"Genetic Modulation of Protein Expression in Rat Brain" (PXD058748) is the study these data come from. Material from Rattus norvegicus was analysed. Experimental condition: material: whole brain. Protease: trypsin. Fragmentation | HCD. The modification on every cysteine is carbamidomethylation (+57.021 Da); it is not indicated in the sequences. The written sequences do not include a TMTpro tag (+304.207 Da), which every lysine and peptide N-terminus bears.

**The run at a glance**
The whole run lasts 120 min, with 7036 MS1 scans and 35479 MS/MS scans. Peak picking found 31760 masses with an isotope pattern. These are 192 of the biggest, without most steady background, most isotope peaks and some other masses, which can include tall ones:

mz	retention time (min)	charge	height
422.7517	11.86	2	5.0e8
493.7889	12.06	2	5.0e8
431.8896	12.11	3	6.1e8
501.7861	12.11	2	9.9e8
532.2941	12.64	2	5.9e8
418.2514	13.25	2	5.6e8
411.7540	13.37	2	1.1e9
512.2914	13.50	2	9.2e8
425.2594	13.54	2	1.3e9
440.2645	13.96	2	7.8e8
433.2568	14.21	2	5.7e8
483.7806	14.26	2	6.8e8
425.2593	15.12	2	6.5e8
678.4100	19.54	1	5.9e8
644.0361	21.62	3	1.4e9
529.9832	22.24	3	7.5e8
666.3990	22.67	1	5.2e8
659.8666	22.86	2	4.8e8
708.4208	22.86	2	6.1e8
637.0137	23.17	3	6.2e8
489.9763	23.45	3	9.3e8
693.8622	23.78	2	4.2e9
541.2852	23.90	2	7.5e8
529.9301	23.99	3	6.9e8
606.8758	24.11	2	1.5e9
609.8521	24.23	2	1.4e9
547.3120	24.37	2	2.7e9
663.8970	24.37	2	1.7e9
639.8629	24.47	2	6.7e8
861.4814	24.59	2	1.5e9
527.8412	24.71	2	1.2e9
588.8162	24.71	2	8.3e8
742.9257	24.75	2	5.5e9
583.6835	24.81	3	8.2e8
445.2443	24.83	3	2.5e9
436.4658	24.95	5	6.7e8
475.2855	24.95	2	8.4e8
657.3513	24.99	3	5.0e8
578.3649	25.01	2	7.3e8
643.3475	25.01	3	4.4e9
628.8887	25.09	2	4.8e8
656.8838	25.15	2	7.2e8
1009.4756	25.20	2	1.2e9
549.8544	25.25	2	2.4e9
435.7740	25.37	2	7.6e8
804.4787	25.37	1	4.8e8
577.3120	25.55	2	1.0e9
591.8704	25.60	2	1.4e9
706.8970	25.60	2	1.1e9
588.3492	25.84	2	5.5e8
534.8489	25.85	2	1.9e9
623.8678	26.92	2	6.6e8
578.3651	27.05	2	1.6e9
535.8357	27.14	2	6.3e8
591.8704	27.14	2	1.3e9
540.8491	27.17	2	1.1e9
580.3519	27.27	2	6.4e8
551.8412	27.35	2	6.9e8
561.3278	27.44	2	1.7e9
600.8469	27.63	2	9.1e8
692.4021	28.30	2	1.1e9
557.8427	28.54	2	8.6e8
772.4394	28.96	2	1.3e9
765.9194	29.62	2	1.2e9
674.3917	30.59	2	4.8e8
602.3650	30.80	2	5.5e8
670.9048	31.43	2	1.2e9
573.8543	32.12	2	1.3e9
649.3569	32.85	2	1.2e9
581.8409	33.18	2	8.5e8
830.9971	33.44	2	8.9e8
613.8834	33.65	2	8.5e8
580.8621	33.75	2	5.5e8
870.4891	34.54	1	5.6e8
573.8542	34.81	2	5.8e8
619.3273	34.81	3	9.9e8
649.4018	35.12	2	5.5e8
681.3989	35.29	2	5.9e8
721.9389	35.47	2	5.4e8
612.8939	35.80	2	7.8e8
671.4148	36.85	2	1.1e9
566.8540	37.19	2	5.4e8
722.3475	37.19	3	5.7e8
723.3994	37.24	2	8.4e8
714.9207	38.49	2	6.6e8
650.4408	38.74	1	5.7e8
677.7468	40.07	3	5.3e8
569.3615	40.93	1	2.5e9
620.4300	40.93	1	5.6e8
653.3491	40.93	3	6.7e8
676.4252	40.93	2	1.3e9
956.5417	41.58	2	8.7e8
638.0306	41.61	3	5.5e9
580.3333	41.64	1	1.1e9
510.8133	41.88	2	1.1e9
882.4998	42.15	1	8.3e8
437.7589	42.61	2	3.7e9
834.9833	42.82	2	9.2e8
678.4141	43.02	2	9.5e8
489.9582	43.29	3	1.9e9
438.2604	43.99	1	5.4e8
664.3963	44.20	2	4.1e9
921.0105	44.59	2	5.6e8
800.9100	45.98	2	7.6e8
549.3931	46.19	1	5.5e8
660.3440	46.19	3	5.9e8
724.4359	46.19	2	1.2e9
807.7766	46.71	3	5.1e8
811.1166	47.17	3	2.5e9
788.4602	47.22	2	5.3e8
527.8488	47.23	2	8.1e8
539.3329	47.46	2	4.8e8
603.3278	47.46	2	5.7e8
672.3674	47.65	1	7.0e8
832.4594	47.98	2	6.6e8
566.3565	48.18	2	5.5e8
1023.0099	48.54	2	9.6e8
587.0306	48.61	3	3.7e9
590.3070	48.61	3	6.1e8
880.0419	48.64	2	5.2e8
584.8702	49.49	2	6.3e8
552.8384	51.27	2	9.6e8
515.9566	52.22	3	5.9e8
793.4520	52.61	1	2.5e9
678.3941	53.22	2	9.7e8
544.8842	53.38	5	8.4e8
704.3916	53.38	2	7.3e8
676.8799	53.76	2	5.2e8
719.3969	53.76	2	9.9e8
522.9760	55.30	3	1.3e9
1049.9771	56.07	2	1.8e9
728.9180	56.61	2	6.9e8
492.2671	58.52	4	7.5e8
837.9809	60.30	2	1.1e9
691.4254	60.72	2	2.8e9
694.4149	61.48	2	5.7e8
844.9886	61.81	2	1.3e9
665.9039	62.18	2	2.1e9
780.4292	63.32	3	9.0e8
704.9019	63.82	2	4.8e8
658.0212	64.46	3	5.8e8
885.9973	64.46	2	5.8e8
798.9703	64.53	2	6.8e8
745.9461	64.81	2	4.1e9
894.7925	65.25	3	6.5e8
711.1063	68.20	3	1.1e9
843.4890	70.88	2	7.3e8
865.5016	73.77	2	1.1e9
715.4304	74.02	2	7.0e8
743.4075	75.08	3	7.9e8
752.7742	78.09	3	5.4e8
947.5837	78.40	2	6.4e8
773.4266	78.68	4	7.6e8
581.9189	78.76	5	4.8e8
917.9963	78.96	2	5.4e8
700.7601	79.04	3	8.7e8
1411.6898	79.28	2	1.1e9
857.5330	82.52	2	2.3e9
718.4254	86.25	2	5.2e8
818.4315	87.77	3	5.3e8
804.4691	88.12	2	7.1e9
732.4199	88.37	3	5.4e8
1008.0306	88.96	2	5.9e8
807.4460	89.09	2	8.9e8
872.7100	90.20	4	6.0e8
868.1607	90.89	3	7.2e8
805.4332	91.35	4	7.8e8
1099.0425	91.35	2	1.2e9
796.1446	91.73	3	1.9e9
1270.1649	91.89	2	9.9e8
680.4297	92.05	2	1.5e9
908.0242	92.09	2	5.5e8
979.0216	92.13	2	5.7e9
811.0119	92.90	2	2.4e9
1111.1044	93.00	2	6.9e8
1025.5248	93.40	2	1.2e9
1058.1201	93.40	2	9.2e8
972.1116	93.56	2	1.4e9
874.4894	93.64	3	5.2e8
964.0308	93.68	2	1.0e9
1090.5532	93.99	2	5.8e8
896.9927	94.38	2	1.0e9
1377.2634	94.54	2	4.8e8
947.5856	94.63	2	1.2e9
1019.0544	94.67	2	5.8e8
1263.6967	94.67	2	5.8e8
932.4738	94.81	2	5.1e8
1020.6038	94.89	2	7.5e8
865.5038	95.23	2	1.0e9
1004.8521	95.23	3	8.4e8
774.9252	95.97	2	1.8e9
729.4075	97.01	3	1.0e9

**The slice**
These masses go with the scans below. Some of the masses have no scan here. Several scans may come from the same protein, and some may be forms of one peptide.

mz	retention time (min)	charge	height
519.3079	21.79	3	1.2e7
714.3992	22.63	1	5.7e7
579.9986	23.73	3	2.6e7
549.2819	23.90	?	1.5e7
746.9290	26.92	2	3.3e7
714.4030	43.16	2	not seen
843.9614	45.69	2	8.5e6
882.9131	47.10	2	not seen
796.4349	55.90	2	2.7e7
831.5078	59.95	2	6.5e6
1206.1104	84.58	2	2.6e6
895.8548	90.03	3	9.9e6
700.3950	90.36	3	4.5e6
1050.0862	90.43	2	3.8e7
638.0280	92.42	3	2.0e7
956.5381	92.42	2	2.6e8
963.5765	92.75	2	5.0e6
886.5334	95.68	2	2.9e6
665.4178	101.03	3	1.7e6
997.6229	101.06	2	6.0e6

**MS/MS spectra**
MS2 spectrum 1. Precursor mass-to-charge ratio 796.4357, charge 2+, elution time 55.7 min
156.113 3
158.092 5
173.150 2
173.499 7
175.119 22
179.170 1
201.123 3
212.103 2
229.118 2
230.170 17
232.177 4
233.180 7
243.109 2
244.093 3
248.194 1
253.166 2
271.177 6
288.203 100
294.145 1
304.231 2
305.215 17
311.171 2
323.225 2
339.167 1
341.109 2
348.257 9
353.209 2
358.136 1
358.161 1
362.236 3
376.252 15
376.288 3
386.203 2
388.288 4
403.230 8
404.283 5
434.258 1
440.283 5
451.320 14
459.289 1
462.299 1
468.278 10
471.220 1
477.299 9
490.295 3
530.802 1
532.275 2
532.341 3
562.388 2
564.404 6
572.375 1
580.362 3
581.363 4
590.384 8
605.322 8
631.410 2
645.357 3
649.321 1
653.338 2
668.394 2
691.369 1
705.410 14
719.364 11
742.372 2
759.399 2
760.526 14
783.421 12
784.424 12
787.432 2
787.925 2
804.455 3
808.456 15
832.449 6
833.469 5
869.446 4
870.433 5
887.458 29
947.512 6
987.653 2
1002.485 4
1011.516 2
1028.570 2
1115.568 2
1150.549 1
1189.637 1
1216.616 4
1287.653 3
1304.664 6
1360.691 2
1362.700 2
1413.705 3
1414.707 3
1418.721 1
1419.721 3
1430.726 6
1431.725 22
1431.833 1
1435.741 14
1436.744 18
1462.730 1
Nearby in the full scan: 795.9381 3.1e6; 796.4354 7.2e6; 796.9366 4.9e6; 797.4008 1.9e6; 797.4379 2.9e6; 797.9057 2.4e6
Fragment assignments: 158.092 -> y1-NH3, 175.119 -> y1, 201.123 -> ID-CO internal, 229.118 -> ID internal, 243.109 -> QN internal, 244.093 -> DQ internal, 271.177 -> y2-NH3, 288.203 -> y2, 305.215 -> whole tag, 348.257 -> a1, 358.136 -> DQN internal, 358.161 -> LED internal, 376.252 -> b1, 386.203 -> y3-NH3, 403.230 -> y3, 459.289 -> b2-H2O, 471.220 -> IDQN internal, 477.299 -> b2, 532.275 -> y4, 562.388 -> a3, 572.375 -> b3-H2O, 590.384 -> b3, 645.357 -> y5, 705.410 -> b4, 742.372 -> y6-NH3, 759.399 -> y6, 787.432 -> precursor-H2O^2, 787.925 -> precursor-NH3^2, 833.469 -> b5, 869.446 -> y7-H2O, 870.433 -> y7-NH3, 887.458 -> y7, 947.512 -> b6, 1002.485 -> y8, 1115.568 -> y9, 1189.637 -> b8, 1216.616 -> y10, 1304.664 -> b9
Match: ATIDQNLEDLR, 99%
Protein: Apolipoprotein A-IV (Apoa4, P02651)

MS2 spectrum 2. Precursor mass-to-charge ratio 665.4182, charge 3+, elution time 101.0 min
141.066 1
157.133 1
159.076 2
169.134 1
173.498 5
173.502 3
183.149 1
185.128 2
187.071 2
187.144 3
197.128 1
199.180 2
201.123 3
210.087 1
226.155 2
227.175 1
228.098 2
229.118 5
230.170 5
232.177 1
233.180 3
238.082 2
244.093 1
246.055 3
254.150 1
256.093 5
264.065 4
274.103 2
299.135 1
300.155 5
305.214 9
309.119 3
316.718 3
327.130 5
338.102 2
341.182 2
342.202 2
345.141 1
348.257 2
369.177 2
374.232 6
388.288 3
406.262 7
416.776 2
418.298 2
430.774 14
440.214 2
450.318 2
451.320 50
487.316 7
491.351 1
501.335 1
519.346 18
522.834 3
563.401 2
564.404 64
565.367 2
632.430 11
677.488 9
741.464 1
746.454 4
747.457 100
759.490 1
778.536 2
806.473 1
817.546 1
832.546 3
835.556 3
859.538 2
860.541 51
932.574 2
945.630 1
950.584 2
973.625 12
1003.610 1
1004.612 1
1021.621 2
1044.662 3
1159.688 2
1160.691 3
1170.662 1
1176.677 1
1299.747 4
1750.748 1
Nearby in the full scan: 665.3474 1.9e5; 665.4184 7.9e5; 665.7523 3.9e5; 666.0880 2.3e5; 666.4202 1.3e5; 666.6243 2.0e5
Fragment assignments: 141.066 -> GT-H2O internal, 157.133 -> LA-CO internal, 159.076 -> GT internal, 185.128 -> LA internal, 187.071 -> AD internal, 199.180 -> LL-CO internal, 201.123 -> LD-CO internal, 227.175 -> LL internal, 229.118 -> LD internal, 244.093 -> ADG internal, 256.093 -> DGT-H2O internal, 274.103 -> DGT internal, 300.155 -> LAD internal, 305.214 -> whole tag, 342.202 -> LLD internal, 345.141 -> ADGT internal, 406.262 -> b1, 451.320 -> y1, 491.351 -> a2, 501.335 -> b2-H2O, 519.346 -> b2, 564.404 -> y2, 632.430 -> b3, 677.488 -> y3, 747.457 -> b4, 778.536 -> y4, 817.546 -> y5-H2O, 832.546 -> a5, 835.556 -> y5, 860.541 -> b5, 932.574 -> y6-H2O, 945.630 -> a6, 950.584 -> y6, 973.625 -> b6, 1003.610 -> y7-H2O, 1004.612 -> y7-H2O iso1, 1021.621 -> y7, 1044.662 -> b7, 1159.688 -> b8, 1160.691 -> b8 iso1, 1299.747 -> b10-H2O
Match: TLLDILADGTILK, 99%
Protein: Exonuclease 3'-5' domain-containing protein 2 (Exd2, B2GUW4)

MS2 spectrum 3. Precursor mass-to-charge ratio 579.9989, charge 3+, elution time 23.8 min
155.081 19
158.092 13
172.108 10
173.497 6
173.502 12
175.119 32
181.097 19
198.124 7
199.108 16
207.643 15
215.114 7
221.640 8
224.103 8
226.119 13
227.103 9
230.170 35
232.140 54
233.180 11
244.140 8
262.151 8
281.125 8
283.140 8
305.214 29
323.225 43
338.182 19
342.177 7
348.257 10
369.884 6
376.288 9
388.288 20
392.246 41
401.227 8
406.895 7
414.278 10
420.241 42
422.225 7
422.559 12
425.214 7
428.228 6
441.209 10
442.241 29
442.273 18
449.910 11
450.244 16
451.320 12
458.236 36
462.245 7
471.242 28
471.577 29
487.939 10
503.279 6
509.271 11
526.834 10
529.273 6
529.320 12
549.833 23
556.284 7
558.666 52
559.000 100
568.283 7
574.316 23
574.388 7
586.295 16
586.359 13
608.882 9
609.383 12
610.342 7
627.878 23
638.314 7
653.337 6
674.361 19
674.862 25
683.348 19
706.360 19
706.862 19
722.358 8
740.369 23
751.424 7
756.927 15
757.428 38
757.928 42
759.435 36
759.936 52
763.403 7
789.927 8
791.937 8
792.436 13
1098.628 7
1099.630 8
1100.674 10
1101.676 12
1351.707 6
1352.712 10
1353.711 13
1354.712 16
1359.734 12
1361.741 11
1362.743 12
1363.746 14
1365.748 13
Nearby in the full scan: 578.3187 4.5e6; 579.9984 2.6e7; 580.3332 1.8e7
Fragment assignments: 158.092 -> y1-NH3, 175.119 -> y1, 181.097 -> y3^2, 215.114 -> y2-NH3, 232.140 -> y2, 305.214 -> whole tag, 392.246 -> a1, 420.241 -> b1, 441.209 -> y4-NH3, 458.236 -> y4, 503.279 -> b2-CH4SO, 558.666 -> precursor-CH4SO^3, 559.000 -> precursor-CH4SO^3 iso1, 574.316 -> b3-CH4SO, 586.359 -> y8^2, 638.314 -> b3, 1100.674 -> y7, 1101.676 -> y7 iso1
Match: DM[Oxidation]APLKPEGR, 99%
Protein: Rab3 GTPase-activating protein catalytic subunit (Rab3gap1, F1LP59)

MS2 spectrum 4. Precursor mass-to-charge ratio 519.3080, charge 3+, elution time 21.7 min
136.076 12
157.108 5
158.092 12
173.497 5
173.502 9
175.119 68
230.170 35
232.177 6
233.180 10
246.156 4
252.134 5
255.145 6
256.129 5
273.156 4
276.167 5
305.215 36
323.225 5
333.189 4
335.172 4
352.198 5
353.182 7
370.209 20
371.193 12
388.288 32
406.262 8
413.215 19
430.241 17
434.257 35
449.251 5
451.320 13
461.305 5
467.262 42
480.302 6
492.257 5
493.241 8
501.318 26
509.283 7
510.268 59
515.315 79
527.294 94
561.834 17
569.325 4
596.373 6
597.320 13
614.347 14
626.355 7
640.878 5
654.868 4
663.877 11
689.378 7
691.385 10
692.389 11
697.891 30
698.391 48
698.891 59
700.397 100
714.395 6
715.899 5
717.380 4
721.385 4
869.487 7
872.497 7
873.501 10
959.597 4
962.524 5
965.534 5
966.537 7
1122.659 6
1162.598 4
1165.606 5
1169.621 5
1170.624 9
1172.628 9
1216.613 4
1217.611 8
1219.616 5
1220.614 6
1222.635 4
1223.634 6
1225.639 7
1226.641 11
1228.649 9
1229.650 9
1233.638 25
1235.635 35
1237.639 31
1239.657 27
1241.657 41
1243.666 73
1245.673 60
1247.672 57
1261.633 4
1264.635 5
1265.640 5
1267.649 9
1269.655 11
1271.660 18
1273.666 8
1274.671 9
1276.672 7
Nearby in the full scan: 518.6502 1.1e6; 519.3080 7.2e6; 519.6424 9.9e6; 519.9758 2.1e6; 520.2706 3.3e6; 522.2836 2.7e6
Fragment assignments: 136.076 -> imm Y, 157.108 -> y1-H2O, 158.092 -> y1-NH3, 175.119 -> y1, 252.134 -> PPG internal, 255.145 -> y5-H2O^2, 256.129 -> PGT internal, 276.167 -> y2, 305.215 -> whole tag, 333.189 -> y3, 353.182 -> PPGT internal, 406.262 -> a1, 413.215 -> y4-NH3, 430.241 -> y4, 434.257 -> b1, 480.302 -> y6^2, 509.283 -> y5-H2O, 510.268 -> y5-NH3, 515.315 -> b3^2, 527.294 -> y5, 561.834 -> y7^2, 569.325 -> a2, 597.320 -> b2, 640.878 -> b6^2, 959.597 -> y6, 1122.659 -> y7
Match: EYKPPGTR, 99%
Protein: Dual specificity tyrosine-phosphorylation-regulated kinase 1A (Dyrk1a, Q63470)

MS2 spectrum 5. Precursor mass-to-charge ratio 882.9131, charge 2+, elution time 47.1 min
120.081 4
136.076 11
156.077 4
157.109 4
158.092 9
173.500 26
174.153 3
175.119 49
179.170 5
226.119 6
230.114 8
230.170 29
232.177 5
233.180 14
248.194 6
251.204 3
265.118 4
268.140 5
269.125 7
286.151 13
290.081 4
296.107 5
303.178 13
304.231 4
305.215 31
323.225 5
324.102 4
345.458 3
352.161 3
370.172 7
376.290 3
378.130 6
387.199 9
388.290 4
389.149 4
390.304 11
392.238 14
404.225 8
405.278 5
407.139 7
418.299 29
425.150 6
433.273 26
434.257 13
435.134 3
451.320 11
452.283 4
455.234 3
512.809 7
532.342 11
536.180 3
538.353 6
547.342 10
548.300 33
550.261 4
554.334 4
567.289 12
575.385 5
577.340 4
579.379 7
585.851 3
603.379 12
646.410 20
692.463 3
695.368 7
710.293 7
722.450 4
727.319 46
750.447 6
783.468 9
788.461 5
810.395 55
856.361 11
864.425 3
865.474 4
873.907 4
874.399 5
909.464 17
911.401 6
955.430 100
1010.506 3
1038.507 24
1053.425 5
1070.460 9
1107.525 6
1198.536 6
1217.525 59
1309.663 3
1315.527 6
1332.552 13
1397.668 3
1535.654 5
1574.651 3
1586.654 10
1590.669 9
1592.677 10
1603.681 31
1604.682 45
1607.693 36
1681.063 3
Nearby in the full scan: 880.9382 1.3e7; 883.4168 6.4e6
Fragment assignments: 120.081 -> imm F, 136.076 -> imm Y, 157.109 -> y1-H2O, 158.092 -> y1-NH3, 175.119 -> y1, 230.114 -> TQ internal, 265.118 -> YT internal, 286.151 -> y2-NH3, 290.081 -> EC internal, 296.107 -> CY-CO internal, 303.178 -> y2, 305.215 -> whole tag, 324.102 -> CY internal, 378.130 -> DFD internal, 387.199 -> y3-NH3, 389.149 -> VEC internal, 404.225 -> y3, 405.278 -> a1, 407.139 -> CYT-H2O internal, 425.150 -> CYT internal, 433.273 -> b1, 548.300 -> b2, 550.261 -> y4-NH3, 567.289 -> y4, 695.368 -> b3, 710.293 -> y5-NH3, 727.319 -> y5, 810.395 -> b4, 856.361 -> y6, 873.907 -> precursor-H2O^2, 874.399 -> precursor-NH3^2, 909.464 -> b5, 955.430 -> y7, 1010.506 -> a6, 1038.507 -> b6, 1053.425 -> y8-NH3, 1070.460 -> y8, 1198.536 -> b7, 1217.525 -> y9, 1315.527 -> y10-NH3, 1332.552 -> y10
Match: QDFDVECYTQR, 99%
Protein: CRK SH3-binding GNRP (Rapgef1, F1M8L9)

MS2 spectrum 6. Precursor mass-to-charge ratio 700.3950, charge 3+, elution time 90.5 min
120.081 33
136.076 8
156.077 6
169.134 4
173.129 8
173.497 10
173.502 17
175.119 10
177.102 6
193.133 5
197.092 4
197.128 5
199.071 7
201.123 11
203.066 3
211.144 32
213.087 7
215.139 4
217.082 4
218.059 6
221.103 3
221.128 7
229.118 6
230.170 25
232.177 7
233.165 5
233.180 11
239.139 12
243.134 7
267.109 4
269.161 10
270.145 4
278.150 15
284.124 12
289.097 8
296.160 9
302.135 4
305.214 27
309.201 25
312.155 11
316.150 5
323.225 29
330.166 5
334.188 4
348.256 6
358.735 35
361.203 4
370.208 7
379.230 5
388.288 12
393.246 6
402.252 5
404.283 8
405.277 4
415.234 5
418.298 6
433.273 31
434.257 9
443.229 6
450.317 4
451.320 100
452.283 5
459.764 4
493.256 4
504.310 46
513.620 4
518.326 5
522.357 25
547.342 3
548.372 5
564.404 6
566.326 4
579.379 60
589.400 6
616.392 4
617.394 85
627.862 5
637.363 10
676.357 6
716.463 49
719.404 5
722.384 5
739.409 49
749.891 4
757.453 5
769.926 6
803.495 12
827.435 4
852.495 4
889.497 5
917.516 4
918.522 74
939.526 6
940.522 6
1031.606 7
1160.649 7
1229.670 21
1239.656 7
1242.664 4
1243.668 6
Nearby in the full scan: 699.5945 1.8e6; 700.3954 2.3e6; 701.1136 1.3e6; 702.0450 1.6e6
Fragment assignments: 173.129 -> SI-CO internal, 199.071 -> ES-H2O internal, 201.123 -> SI internal, 203.066 -> SD internal, 215.139 -> LE-CO internal, 217.082 -> ES internal, 218.059 -> CG internal, 229.118 -> DL internal, 243.134 -> LE internal, 284.124 -> VSD-H2O internal, 289.097 -> CGA internal, 302.135 -> VSD internal, 305.214 -> whole tag, 312.155 -> LES-H2O internal, 316.150 -> SDL internal, 330.166 -> LES internal, 370.208 -> y4^2, 405.277 -> a1, 433.273 -> b1, 451.320 -> y1, 504.310 -> b2, 522.357 -> y2, 579.379 -> y3, 589.400 -> a3, 617.394 -> b3, 716.463 -> b4, 722.384 -> y4-NH3, 739.409 -> y4, 803.495 -> b5, 852.495 -> y5, 918.522 -> b6, 939.526 -> y6, 940.522 -> y6 iso1, 1031.606 -> b7, 1160.649 -> b8, 1229.670 -> b9-H2O
Match: QALVSDLESICGAK, 99%
Protein: Tripartite motif-containing protein 3 (Trim3, O70277)

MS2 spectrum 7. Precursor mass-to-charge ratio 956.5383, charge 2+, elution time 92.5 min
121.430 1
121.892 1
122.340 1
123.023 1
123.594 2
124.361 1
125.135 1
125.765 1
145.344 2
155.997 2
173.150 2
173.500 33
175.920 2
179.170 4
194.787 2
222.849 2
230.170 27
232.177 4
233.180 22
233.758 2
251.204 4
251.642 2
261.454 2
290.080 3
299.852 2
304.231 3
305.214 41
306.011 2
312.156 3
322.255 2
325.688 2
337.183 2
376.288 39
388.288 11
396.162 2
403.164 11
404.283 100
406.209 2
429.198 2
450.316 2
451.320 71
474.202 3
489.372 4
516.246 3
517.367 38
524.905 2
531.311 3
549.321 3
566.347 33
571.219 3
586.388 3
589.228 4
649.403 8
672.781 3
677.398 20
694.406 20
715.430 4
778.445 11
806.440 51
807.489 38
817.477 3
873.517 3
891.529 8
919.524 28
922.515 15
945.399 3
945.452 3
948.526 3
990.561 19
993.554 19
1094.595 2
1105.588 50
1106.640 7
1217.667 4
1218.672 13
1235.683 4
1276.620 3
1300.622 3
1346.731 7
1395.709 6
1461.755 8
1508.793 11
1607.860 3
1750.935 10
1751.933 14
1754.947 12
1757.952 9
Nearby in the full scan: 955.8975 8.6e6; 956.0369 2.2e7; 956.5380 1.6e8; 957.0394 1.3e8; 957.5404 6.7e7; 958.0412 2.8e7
Fragment assignments: 290.080 -> CE internal, 305.214 -> whole tag, 376.288 -> a1, 403.164 -> LCE internal, 404.283 -> b1, 429.198 -> ELAD internal, 451.320 -> y1, 474.202 -> CELA internal, 489.372 -> a2, 516.246 -> LCEL internal, 517.367 -> b2, 549.321 -> y2-NH3, 566.347 -> y2, 649.403 -> a3, 677.398 -> b3, 694.406 -> y3, 778.445 -> a4, 806.440 -> b4, 807.489 -> y4, 891.529 -> a5, 919.524 -> b5, 922.515 -> y5, 990.561 -> b6, 993.554 -> y6, 1105.588 -> b7, 1106.640 -> y7, 1217.667 -> y8-H2O, 1218.672 -> b8, 1235.683 -> y8, 1346.731 -> b9, 1395.709 -> y9, 1461.755 -> b10, 1508.793 -> y10
Match: VLCELADLQDK, 99%
Protein: T-complex protein 1 subunit alpha (Tcp1, P28480)

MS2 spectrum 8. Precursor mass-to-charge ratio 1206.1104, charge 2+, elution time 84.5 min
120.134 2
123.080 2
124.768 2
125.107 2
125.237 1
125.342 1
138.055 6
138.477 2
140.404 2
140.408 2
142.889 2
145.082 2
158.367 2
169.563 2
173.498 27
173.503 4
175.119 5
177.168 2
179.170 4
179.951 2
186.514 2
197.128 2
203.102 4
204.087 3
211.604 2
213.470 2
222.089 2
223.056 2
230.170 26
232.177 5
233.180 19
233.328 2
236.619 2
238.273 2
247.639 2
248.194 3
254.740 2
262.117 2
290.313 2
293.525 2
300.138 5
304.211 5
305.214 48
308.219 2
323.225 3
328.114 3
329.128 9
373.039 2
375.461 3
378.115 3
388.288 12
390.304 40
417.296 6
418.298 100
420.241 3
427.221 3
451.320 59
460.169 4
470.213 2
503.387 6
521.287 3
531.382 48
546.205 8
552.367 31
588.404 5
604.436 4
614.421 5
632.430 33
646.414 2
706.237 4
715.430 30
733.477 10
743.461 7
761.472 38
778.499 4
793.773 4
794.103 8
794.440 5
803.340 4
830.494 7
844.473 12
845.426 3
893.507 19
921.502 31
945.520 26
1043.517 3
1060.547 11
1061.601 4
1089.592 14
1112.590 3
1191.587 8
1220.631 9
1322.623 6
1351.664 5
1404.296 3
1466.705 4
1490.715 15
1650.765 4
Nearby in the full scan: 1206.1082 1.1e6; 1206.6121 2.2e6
Fragment assignments: 300.138 -> PAM internal, 305.214 -> whole tag, 329.128 -> CPA internal, 378.115 -> MMD internal, 390.304 -> a1, 418.298 -> b1, 451.320 -> y1, 460.169 -> CPAM internal, 503.387 -> a2, 531.382 -> b2, 546.205 -> PAMMD internal, 552.367 -> y2, 604.436 -> a3, 614.421 -> b3-H2O, 632.430 -> b3, 715.430 -> y3, 733.477 -> a4, 743.461 -> b4-H2O, 761.472 -> b4, 844.473 -> y4, 893.507 -> a5, 921.502 -> b5, 945.520 -> y5, 1043.517 -> y6-NH3, 1060.547 -> y6, 1061.601 -> a7, 1089.592 -> b7, 1191.587 -> y7, 1220.631 -> b8, 1322.623 -> y8, 1351.664 -> b9, 1466.705 -> b10, 1490.715 -> y10
Match: LLTECPAMMDTEYTK, 99%
Protein: Exportin-2 (Cse1l, A0ABK0L107)

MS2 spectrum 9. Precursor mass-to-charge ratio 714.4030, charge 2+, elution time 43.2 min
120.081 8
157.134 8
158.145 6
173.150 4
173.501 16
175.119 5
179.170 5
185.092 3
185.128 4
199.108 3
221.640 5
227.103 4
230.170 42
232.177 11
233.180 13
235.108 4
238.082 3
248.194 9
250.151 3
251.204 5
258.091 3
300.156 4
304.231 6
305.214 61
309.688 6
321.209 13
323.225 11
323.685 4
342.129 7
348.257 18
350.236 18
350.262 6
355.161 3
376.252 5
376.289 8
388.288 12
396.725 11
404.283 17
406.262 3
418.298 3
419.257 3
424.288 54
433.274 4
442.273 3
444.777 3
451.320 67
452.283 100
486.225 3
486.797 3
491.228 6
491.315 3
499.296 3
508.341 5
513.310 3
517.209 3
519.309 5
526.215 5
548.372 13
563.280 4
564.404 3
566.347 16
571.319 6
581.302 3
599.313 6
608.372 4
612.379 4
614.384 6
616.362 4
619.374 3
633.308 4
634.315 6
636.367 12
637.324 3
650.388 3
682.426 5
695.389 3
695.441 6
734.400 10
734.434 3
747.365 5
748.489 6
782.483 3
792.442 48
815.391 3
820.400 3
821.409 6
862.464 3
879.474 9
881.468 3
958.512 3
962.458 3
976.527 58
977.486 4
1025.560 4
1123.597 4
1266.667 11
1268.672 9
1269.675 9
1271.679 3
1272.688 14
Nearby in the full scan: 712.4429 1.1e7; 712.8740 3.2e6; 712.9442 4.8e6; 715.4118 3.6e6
Fragment assignments: 120.081 -> imm F, 185.092 -> PS internal, 199.108 -> PE-CO internal, 227.103 -> PE internal, 305.214 -> whole tag, 342.129 -> PED internal, 396.725 -> y4^2, 424.288 -> a1, 451.320 -> y1, 452.283 -> b1, 526.215 -> PSPED internal, 566.347 -> y2, 608.372 -> a3, 636.367 -> b3, 695.389 -> y3, 792.442 -> y4, 862.464 -> b5, 879.474 -> y5, 958.512 -> y6-H2O, 976.527 -> y6, 977.486 -> b6
Match: FPSPEDK, 99%
Protein: Rab3 GTPase-activating protein catalytic subunit (Rab3gap1, F1LP59)

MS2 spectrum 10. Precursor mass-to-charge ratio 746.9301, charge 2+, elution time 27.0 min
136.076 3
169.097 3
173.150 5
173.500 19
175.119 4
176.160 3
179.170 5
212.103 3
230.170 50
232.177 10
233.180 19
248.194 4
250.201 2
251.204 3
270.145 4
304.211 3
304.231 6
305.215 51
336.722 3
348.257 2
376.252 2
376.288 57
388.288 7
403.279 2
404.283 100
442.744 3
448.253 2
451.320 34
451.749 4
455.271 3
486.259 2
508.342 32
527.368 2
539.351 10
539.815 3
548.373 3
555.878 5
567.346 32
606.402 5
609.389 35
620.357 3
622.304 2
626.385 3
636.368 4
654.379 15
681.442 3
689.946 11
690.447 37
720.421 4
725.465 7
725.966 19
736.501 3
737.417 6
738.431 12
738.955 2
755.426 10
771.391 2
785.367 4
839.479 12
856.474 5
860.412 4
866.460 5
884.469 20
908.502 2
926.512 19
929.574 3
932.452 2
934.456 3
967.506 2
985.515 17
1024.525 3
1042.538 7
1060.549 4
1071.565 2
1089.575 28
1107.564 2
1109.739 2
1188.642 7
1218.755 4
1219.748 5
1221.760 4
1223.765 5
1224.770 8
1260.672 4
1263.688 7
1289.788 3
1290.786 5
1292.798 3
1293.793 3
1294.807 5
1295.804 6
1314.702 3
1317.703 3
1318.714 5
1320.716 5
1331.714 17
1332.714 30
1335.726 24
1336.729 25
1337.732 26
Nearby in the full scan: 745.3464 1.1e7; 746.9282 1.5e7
Fragment assignments: 136.076 -> imm Y, 305.215 -> whole tag, 376.288 -> a1, 404.283 -> b1, 451.320 -> y1, 508.342 -> y2, 539.351 -> a2, 567.346 -> b2, 609.389 -> y3, 626.385 -> a3, 636.368 -> b3-H2O, 654.379 -> b3, 720.421 -> y4-H2O, 737.417 -> b4-H2O, 738.431 -> y4, 755.426 -> b4, 839.479 -> y5, 856.474 -> a5, 866.460 -> b5-H2O, 884.469 -> b5, 908.502 -> y6-H2O, 926.512 -> y6, 967.506 -> b6-H2O, 985.515 -> b6, 1024.525 -> b7-H2O, 1042.538 -> b7, 1071.565 -> y7-H2O, 1089.575 -> y7
Match: VYSTETGK, 99%
Protein: Neurobeachin (Nbea, A0A8I6AP41)

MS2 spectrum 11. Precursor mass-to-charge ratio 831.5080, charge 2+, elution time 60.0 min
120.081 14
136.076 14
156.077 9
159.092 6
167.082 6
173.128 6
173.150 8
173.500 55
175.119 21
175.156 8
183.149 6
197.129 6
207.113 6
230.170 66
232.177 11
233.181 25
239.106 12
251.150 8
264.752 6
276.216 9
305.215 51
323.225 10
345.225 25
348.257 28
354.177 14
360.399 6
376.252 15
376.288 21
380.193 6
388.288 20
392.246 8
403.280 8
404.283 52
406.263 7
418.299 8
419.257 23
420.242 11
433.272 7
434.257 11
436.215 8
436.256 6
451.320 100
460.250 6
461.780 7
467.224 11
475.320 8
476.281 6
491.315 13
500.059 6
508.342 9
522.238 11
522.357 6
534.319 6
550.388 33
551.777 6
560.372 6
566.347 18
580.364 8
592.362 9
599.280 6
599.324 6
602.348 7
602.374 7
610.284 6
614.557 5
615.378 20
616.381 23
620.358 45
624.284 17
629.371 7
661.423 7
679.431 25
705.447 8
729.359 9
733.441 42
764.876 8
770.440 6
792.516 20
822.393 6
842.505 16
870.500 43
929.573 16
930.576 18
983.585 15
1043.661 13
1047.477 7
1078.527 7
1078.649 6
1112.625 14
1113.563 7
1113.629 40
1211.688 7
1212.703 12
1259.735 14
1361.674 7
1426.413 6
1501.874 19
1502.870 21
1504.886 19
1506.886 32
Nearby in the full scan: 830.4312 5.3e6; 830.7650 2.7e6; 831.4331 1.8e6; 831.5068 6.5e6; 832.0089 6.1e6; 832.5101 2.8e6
Fragment assignments: 305.215 -> whole tag, 376.288 -> a1, 380.193 -> ELH internal, 404.283 -> b1, 451.320 -> y1, 467.224 -> SELH internal, 491.315 -> b2, 550.388 -> y2, 592.362 -> a3, 602.348 -> b3-H2O, 620.358 -> b3, 661.423 -> y3-H2O, 679.431 -> y3, 705.447 -> a4, 733.441 -> b4, 792.516 -> y4, 842.505 -> a5, 870.500 -> b5, 929.573 -> y5, 930.576 -> y5 iso1, 983.585 -> b6, 1112.625 -> b7, 1211.688 -> b8
Match: VSELHLEVK, 99%
Protein: Protein kinase C and casein kinase substrate in neurons 2 protein (Pacsin2, Q9QY17)

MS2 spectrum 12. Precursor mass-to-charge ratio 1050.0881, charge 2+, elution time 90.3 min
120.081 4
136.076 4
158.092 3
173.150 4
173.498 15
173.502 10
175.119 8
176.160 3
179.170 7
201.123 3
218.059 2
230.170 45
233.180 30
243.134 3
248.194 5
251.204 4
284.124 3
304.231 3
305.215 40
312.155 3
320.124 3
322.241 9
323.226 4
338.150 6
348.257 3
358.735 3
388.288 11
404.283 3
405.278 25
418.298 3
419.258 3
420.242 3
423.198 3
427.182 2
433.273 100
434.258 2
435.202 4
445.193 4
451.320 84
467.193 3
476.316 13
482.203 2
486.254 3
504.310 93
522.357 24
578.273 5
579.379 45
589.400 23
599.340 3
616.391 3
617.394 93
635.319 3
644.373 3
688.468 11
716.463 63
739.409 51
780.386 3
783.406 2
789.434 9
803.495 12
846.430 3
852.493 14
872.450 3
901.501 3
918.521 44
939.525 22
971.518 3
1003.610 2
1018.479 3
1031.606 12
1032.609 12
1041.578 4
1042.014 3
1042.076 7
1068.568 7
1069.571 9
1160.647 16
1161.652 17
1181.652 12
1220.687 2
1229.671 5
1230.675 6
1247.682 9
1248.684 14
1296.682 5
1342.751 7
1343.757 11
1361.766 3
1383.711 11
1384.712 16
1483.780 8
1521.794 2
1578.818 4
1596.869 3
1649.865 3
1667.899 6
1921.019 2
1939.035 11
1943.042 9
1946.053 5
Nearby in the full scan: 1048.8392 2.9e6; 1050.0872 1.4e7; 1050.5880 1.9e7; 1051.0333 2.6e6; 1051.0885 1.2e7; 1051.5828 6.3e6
The same neutral mass as scan 6, in a different charge state and at about the same time. The peaks in common include scan 6's b7, b8, y1, y2, y3, y4, y5 and y6.
Fragment assignments: 201.123 -> SI internal, 218.059 -> CG internal, 243.134 -> LE internal, 305.215 -> whole tag, 405.278 -> a1, 433.273 -> b1, 445.193 -> SDLE internal, 451.320 -> y1, 476.316 -> a2, 504.310 -> b2, 522.357 -> y2, 579.379 -> y3, 589.400 -> a3, 617.394 -> b3, 688.468 -> a4, 716.463 -> b4, 739.409 -> y4, 789.434 -> y12-H2O^2, 803.495 -> b5, 852.493 -> y5, 901.501 -> b6-NH3, 918.521 -> b6, 939.525 -> y6, 1003.610 -> a7, 1031.606 -> b7, 1032.609 -> b7 iso1, 1041.578 -> precursor-NH3^2, 1042.076 -> precursor-NH3^2 iso1, 1068.568 -> y7, 1160.647 -> b8, 1161.652 -> b8 iso1, 1181.652 -> y8, 1229.671 -> b9-H2O, 1230.675 -> b9-H2O iso1, 1247.682 -> b9, 1296.682 -> y9, 1342.751 -> b10-H2O, 1343.757 -> b10-H2O iso1, 1383.711 -> y10, 1384.712 -> y10 iso1, 1649.865 -> y13-NH3
Match: QALVSDLESICGAK, 99%
Protein: Tripartite motif-containing protein 3 (Trim3, O70277)

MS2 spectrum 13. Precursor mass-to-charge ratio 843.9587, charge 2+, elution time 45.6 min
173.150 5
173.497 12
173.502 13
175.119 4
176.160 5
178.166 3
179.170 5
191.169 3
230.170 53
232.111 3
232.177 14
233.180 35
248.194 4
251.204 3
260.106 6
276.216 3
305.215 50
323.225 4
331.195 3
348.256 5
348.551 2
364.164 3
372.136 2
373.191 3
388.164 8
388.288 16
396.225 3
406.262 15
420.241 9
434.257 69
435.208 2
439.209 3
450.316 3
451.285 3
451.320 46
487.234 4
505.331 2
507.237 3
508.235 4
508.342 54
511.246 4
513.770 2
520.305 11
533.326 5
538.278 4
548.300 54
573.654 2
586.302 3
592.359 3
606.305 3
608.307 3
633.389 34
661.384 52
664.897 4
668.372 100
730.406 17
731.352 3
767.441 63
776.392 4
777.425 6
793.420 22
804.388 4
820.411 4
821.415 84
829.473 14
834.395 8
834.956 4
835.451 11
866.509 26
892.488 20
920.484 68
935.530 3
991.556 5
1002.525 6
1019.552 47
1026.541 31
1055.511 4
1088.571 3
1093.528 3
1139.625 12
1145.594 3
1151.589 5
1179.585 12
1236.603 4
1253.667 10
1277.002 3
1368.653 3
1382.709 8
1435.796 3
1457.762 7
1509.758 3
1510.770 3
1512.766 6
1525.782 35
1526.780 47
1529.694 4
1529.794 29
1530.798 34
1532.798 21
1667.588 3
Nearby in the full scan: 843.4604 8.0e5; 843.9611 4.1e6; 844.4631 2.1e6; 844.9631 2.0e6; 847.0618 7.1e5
Fragment assignments: 232.111 -> CV-CO internal, 260.106 -> CV internal, 305.215 -> whole tag, 373.191 -> LCV internal, 388.164 -> NLC internal, 406.262 -> a1, 434.257 -> b1, 451.320 -> y1, 487.234 -> NLCV internal, 508.342 -> y2, 513.770 -> y6^2, 520.305 -> a2, 548.300 -> b2, 633.389 -> a3, 661.384 -> b3, 668.372 -> y3, 767.441 -> y4, 793.420 -> a4, 804.388 -> b4-NH3, 821.415 -> b4, 834.956 -> precursor-H2O^2, 835.451 -> precursor-NH3^2, 866.509 -> y5, 892.488 -> a5, 920.484 -> b5, 991.556 -> a6, 1002.525 -> b6-NH3, 1019.552 -> b6, 1026.541 -> y6, 1139.625 -> y7, 1151.589 -> a7, 1179.585 -> b7, 1236.603 -> b8, 1253.667 -> y8
Match: ENLCVVCGK, 99%
Protein: Exonuclease 3'-5' domain-containing protein 2 (Exd2, B2GUW4)

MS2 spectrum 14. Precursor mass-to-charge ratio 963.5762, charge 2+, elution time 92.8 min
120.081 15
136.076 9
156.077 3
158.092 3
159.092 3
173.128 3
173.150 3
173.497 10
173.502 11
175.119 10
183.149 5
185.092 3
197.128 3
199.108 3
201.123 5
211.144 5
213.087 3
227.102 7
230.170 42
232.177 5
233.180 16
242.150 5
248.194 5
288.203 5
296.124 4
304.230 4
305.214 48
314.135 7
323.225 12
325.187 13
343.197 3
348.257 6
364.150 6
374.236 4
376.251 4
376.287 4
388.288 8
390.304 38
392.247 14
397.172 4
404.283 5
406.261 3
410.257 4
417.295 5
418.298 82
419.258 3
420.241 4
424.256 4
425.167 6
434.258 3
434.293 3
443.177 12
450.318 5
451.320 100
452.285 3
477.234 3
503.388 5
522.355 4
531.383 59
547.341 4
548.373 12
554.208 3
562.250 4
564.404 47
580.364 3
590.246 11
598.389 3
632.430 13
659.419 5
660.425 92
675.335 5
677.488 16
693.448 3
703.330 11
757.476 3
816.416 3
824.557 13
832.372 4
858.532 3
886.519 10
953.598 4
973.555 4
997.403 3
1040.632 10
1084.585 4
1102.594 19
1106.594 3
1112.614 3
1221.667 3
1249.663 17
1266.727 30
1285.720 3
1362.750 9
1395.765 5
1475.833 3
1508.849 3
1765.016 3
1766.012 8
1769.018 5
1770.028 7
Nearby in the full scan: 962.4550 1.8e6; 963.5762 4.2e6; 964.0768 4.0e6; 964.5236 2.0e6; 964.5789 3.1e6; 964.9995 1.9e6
Fragment assignments: 120.081 -> imm F, 199.108 -> EP-CO internal, 227.102 -> EP internal, 296.124 -> PES-H2O internal, 305.214 -> whole tag, 314.135 -> PES internal, 364.150 -> SEF internal, 390.304 -> a1, 418.298 -> b1, 434.293 -> y1-NH3, 443.177 -> EPES internal, 451.320 -> y1, 477.234 -> SEFI internal, 503.388 -> a2, 531.383 -> b2, 564.404 -> y2, 590.246 -> PESEF internal, 632.430 -> a3, 660.425 -> b3, 677.488 -> y3, 703.330 -> PESEFI internal, 757.476 -> b4, 824.557 -> y4, 886.519 -> b5, 953.598 -> y5, 973.555 -> b6, 1040.632 -> y6, 1084.585 -> b7-H2O, 1102.594 -> b7, 1221.667 -> a8, 1249.663 -> b8, 1266.727 -> y8, 1362.750 -> b9, 1395.765 -> y9, 1475.833 -> b10, 1508.849 -> y10
Match: LLEPESEFIIK, 99%
Protein: Cadherin-22 (Cdh22, Q63315)

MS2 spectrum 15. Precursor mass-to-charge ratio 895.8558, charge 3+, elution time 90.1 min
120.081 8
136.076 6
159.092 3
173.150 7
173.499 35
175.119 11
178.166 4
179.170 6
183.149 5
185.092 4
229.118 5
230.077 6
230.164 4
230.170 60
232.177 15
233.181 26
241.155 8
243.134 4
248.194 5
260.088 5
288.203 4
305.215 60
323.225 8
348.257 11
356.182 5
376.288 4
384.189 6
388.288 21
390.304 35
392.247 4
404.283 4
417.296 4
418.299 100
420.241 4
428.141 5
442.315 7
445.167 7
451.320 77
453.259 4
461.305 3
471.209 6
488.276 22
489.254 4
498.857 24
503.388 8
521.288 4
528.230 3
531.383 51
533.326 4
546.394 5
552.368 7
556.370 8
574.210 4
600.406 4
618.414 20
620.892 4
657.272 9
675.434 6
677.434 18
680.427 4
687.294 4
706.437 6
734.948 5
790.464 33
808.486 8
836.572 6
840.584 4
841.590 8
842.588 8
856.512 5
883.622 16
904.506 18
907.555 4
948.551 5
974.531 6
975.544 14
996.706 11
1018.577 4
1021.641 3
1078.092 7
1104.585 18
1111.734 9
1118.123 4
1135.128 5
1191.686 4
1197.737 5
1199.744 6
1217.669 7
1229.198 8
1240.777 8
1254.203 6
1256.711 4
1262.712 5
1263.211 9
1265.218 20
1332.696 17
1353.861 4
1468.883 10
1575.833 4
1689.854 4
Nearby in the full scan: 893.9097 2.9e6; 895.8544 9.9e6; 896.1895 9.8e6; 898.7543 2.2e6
Fragment assignments: 229.118 -> ID internal, 230.077 -> DN internal, 243.134 -> EI internal, 260.088 -> SGD internal, 305.215 -> whole tag, 390.304 -> a1, 418.299 -> b1, 442.315 -> y2^2, 451.320 -> y1, 498.857 -> y3^2, 503.388 -> a2, 531.383 -> b2, 546.394 -> LK internal, 556.370 -> y4^2, 600.406 -> b3-H2O, 618.414 -> b3, 620.892 -> y5^2, 675.434 -> b4, 677.434 -> y6^2, 734.948 -> y7^2, 790.464 -> b5, 883.622 -> y2, 904.506 -> b6, 948.551 -> y11^2, 975.544 -> b7, 996.706 -> y3, 1078.092 -> y14^2, 1104.585 -> b8, 1111.734 -> y4, 1118.123 -> b15^2, 1217.669 -> b9, 1240.777 -> y5, 1332.696 -> b10, 1353.861 -> y6, 1468.883 -> y7, 1689.854 -> b13
Match: LISGDNAEIDLEDLKK, 99%
Protein: Ubiquitin-protein ligase E3B (Ube3b, A6J202)

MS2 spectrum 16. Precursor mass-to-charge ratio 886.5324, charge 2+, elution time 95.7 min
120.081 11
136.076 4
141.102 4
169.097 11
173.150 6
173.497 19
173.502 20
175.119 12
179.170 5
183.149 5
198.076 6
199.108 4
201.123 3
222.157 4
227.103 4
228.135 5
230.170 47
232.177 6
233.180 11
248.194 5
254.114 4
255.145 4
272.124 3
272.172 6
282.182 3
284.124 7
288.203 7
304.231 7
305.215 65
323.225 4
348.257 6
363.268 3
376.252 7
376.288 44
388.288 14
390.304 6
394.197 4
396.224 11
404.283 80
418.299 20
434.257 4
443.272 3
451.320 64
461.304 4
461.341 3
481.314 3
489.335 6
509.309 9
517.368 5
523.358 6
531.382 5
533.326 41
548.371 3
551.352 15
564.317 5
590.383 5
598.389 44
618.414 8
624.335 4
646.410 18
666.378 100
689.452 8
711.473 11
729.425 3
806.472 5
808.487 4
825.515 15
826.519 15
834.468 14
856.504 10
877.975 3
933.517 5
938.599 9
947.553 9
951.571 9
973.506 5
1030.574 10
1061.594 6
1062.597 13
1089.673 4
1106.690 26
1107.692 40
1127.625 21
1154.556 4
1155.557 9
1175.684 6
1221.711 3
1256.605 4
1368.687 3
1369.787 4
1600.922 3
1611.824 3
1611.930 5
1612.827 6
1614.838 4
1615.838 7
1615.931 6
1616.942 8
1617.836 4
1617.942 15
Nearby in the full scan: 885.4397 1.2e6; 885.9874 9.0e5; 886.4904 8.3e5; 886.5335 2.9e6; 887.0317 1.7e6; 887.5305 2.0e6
Fragment assignments: 120.081 -> imm F, 282.182 -> PAL internal, 284.124 -> DPA internal, 305.215 -> whole tag, 376.288 -> a1, 396.224 -> PALN internal, 404.283 -> b1, 451.320 -> y1, 509.309 -> PALNL internal, 523.358 -> a2, 551.352 -> b2, 598.389 -> y2, 666.378 -> b3, 711.473 -> y3, 806.472 -> a5, 808.487 -> y4-NH3, 825.515 -> y4, 826.519 -> y4 iso1, 834.468 -> b5, 938.599 -> y5, 947.553 -> b6, 1061.594 -> b7, 1089.673 -> y7-NH3, 1106.690 -> y7, 1221.711 -> y8
Match: VFDPALNLFK, 99%
Protein: Ubiquitin-protein ligase E3B (Ube3b, A6J202)
Another precursor seems to contribute: LDLPPGFMFK, 2+, precursor 887.02. Ions: 533.326 -> b2, 646.410 -> b3, 729.425 -> y3, 933.517 -> y5, 1030.574 -> y6, 1127.625 -> y7

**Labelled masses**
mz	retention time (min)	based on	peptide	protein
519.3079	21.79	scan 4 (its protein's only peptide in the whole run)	EYKPPGTR	Dyrk1a (rests on one peptide)
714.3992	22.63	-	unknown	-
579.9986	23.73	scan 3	DM[Oxidation]APLKPEGR	Rab3gap1
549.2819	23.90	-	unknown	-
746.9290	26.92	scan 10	VYSTETGK	Nbea
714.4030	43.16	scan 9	FPSPEDK	Rab3gap1
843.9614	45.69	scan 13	ENLCVVCGK	Exd2
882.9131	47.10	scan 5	QDFDVECYTQR	Rapgef1
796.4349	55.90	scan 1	ATIDQNLEDLR	Apoa4
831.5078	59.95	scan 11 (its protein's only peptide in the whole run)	VSELHLEVK	Pacsin2 (rests on one peptide)
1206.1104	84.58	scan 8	LLTECPAMMDTEYTK	Cse1l
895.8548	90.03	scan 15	LISGDNAEIDLEDLKK	Ube3b
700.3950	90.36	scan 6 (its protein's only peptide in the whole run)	QALVSDLESICGAK	Trim3 (rests on one peptide)
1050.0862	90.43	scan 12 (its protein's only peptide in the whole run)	QALVSDLESICGAK	Trim3 (rests on one peptide)
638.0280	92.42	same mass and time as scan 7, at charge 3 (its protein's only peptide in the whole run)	VLCELADLQDK	Tcp1 (rests on one peptide)
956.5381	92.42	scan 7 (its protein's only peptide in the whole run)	VLCELADLQDK	Tcp1 (rests on one peptide)
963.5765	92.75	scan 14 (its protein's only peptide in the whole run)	LLEPESEFIIK	Cdh22 (rests on one peptide)
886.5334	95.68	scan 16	VFDPALNLFK	Ube3b
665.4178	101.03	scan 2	TLLDILADGTILK	Exd2
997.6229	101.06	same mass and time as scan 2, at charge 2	TLLDILADGTILK	Exd2

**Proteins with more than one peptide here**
- Scans 2 and 13: 2 peptides of Exonuclease 3'-5' domain-containing protein 2 (Exd2, B2GUW4). These scans cover residues 178-190 and 444-452 of its 648 residues.
- Scans 3 and 9: 2 peptides of Rab3 GTPase-activating protein catalytic subunit (Rab3gap1, F1LP59). These scans cover residues 636-645 and 847-853 of its 1014 residues.
- Scans 15 and 16: 2 peptides of Ubiquitin-protein ligase E3B (Ube3b, A6J202). These scans cover residues 744-753 and 925-940 of its 1070 residues.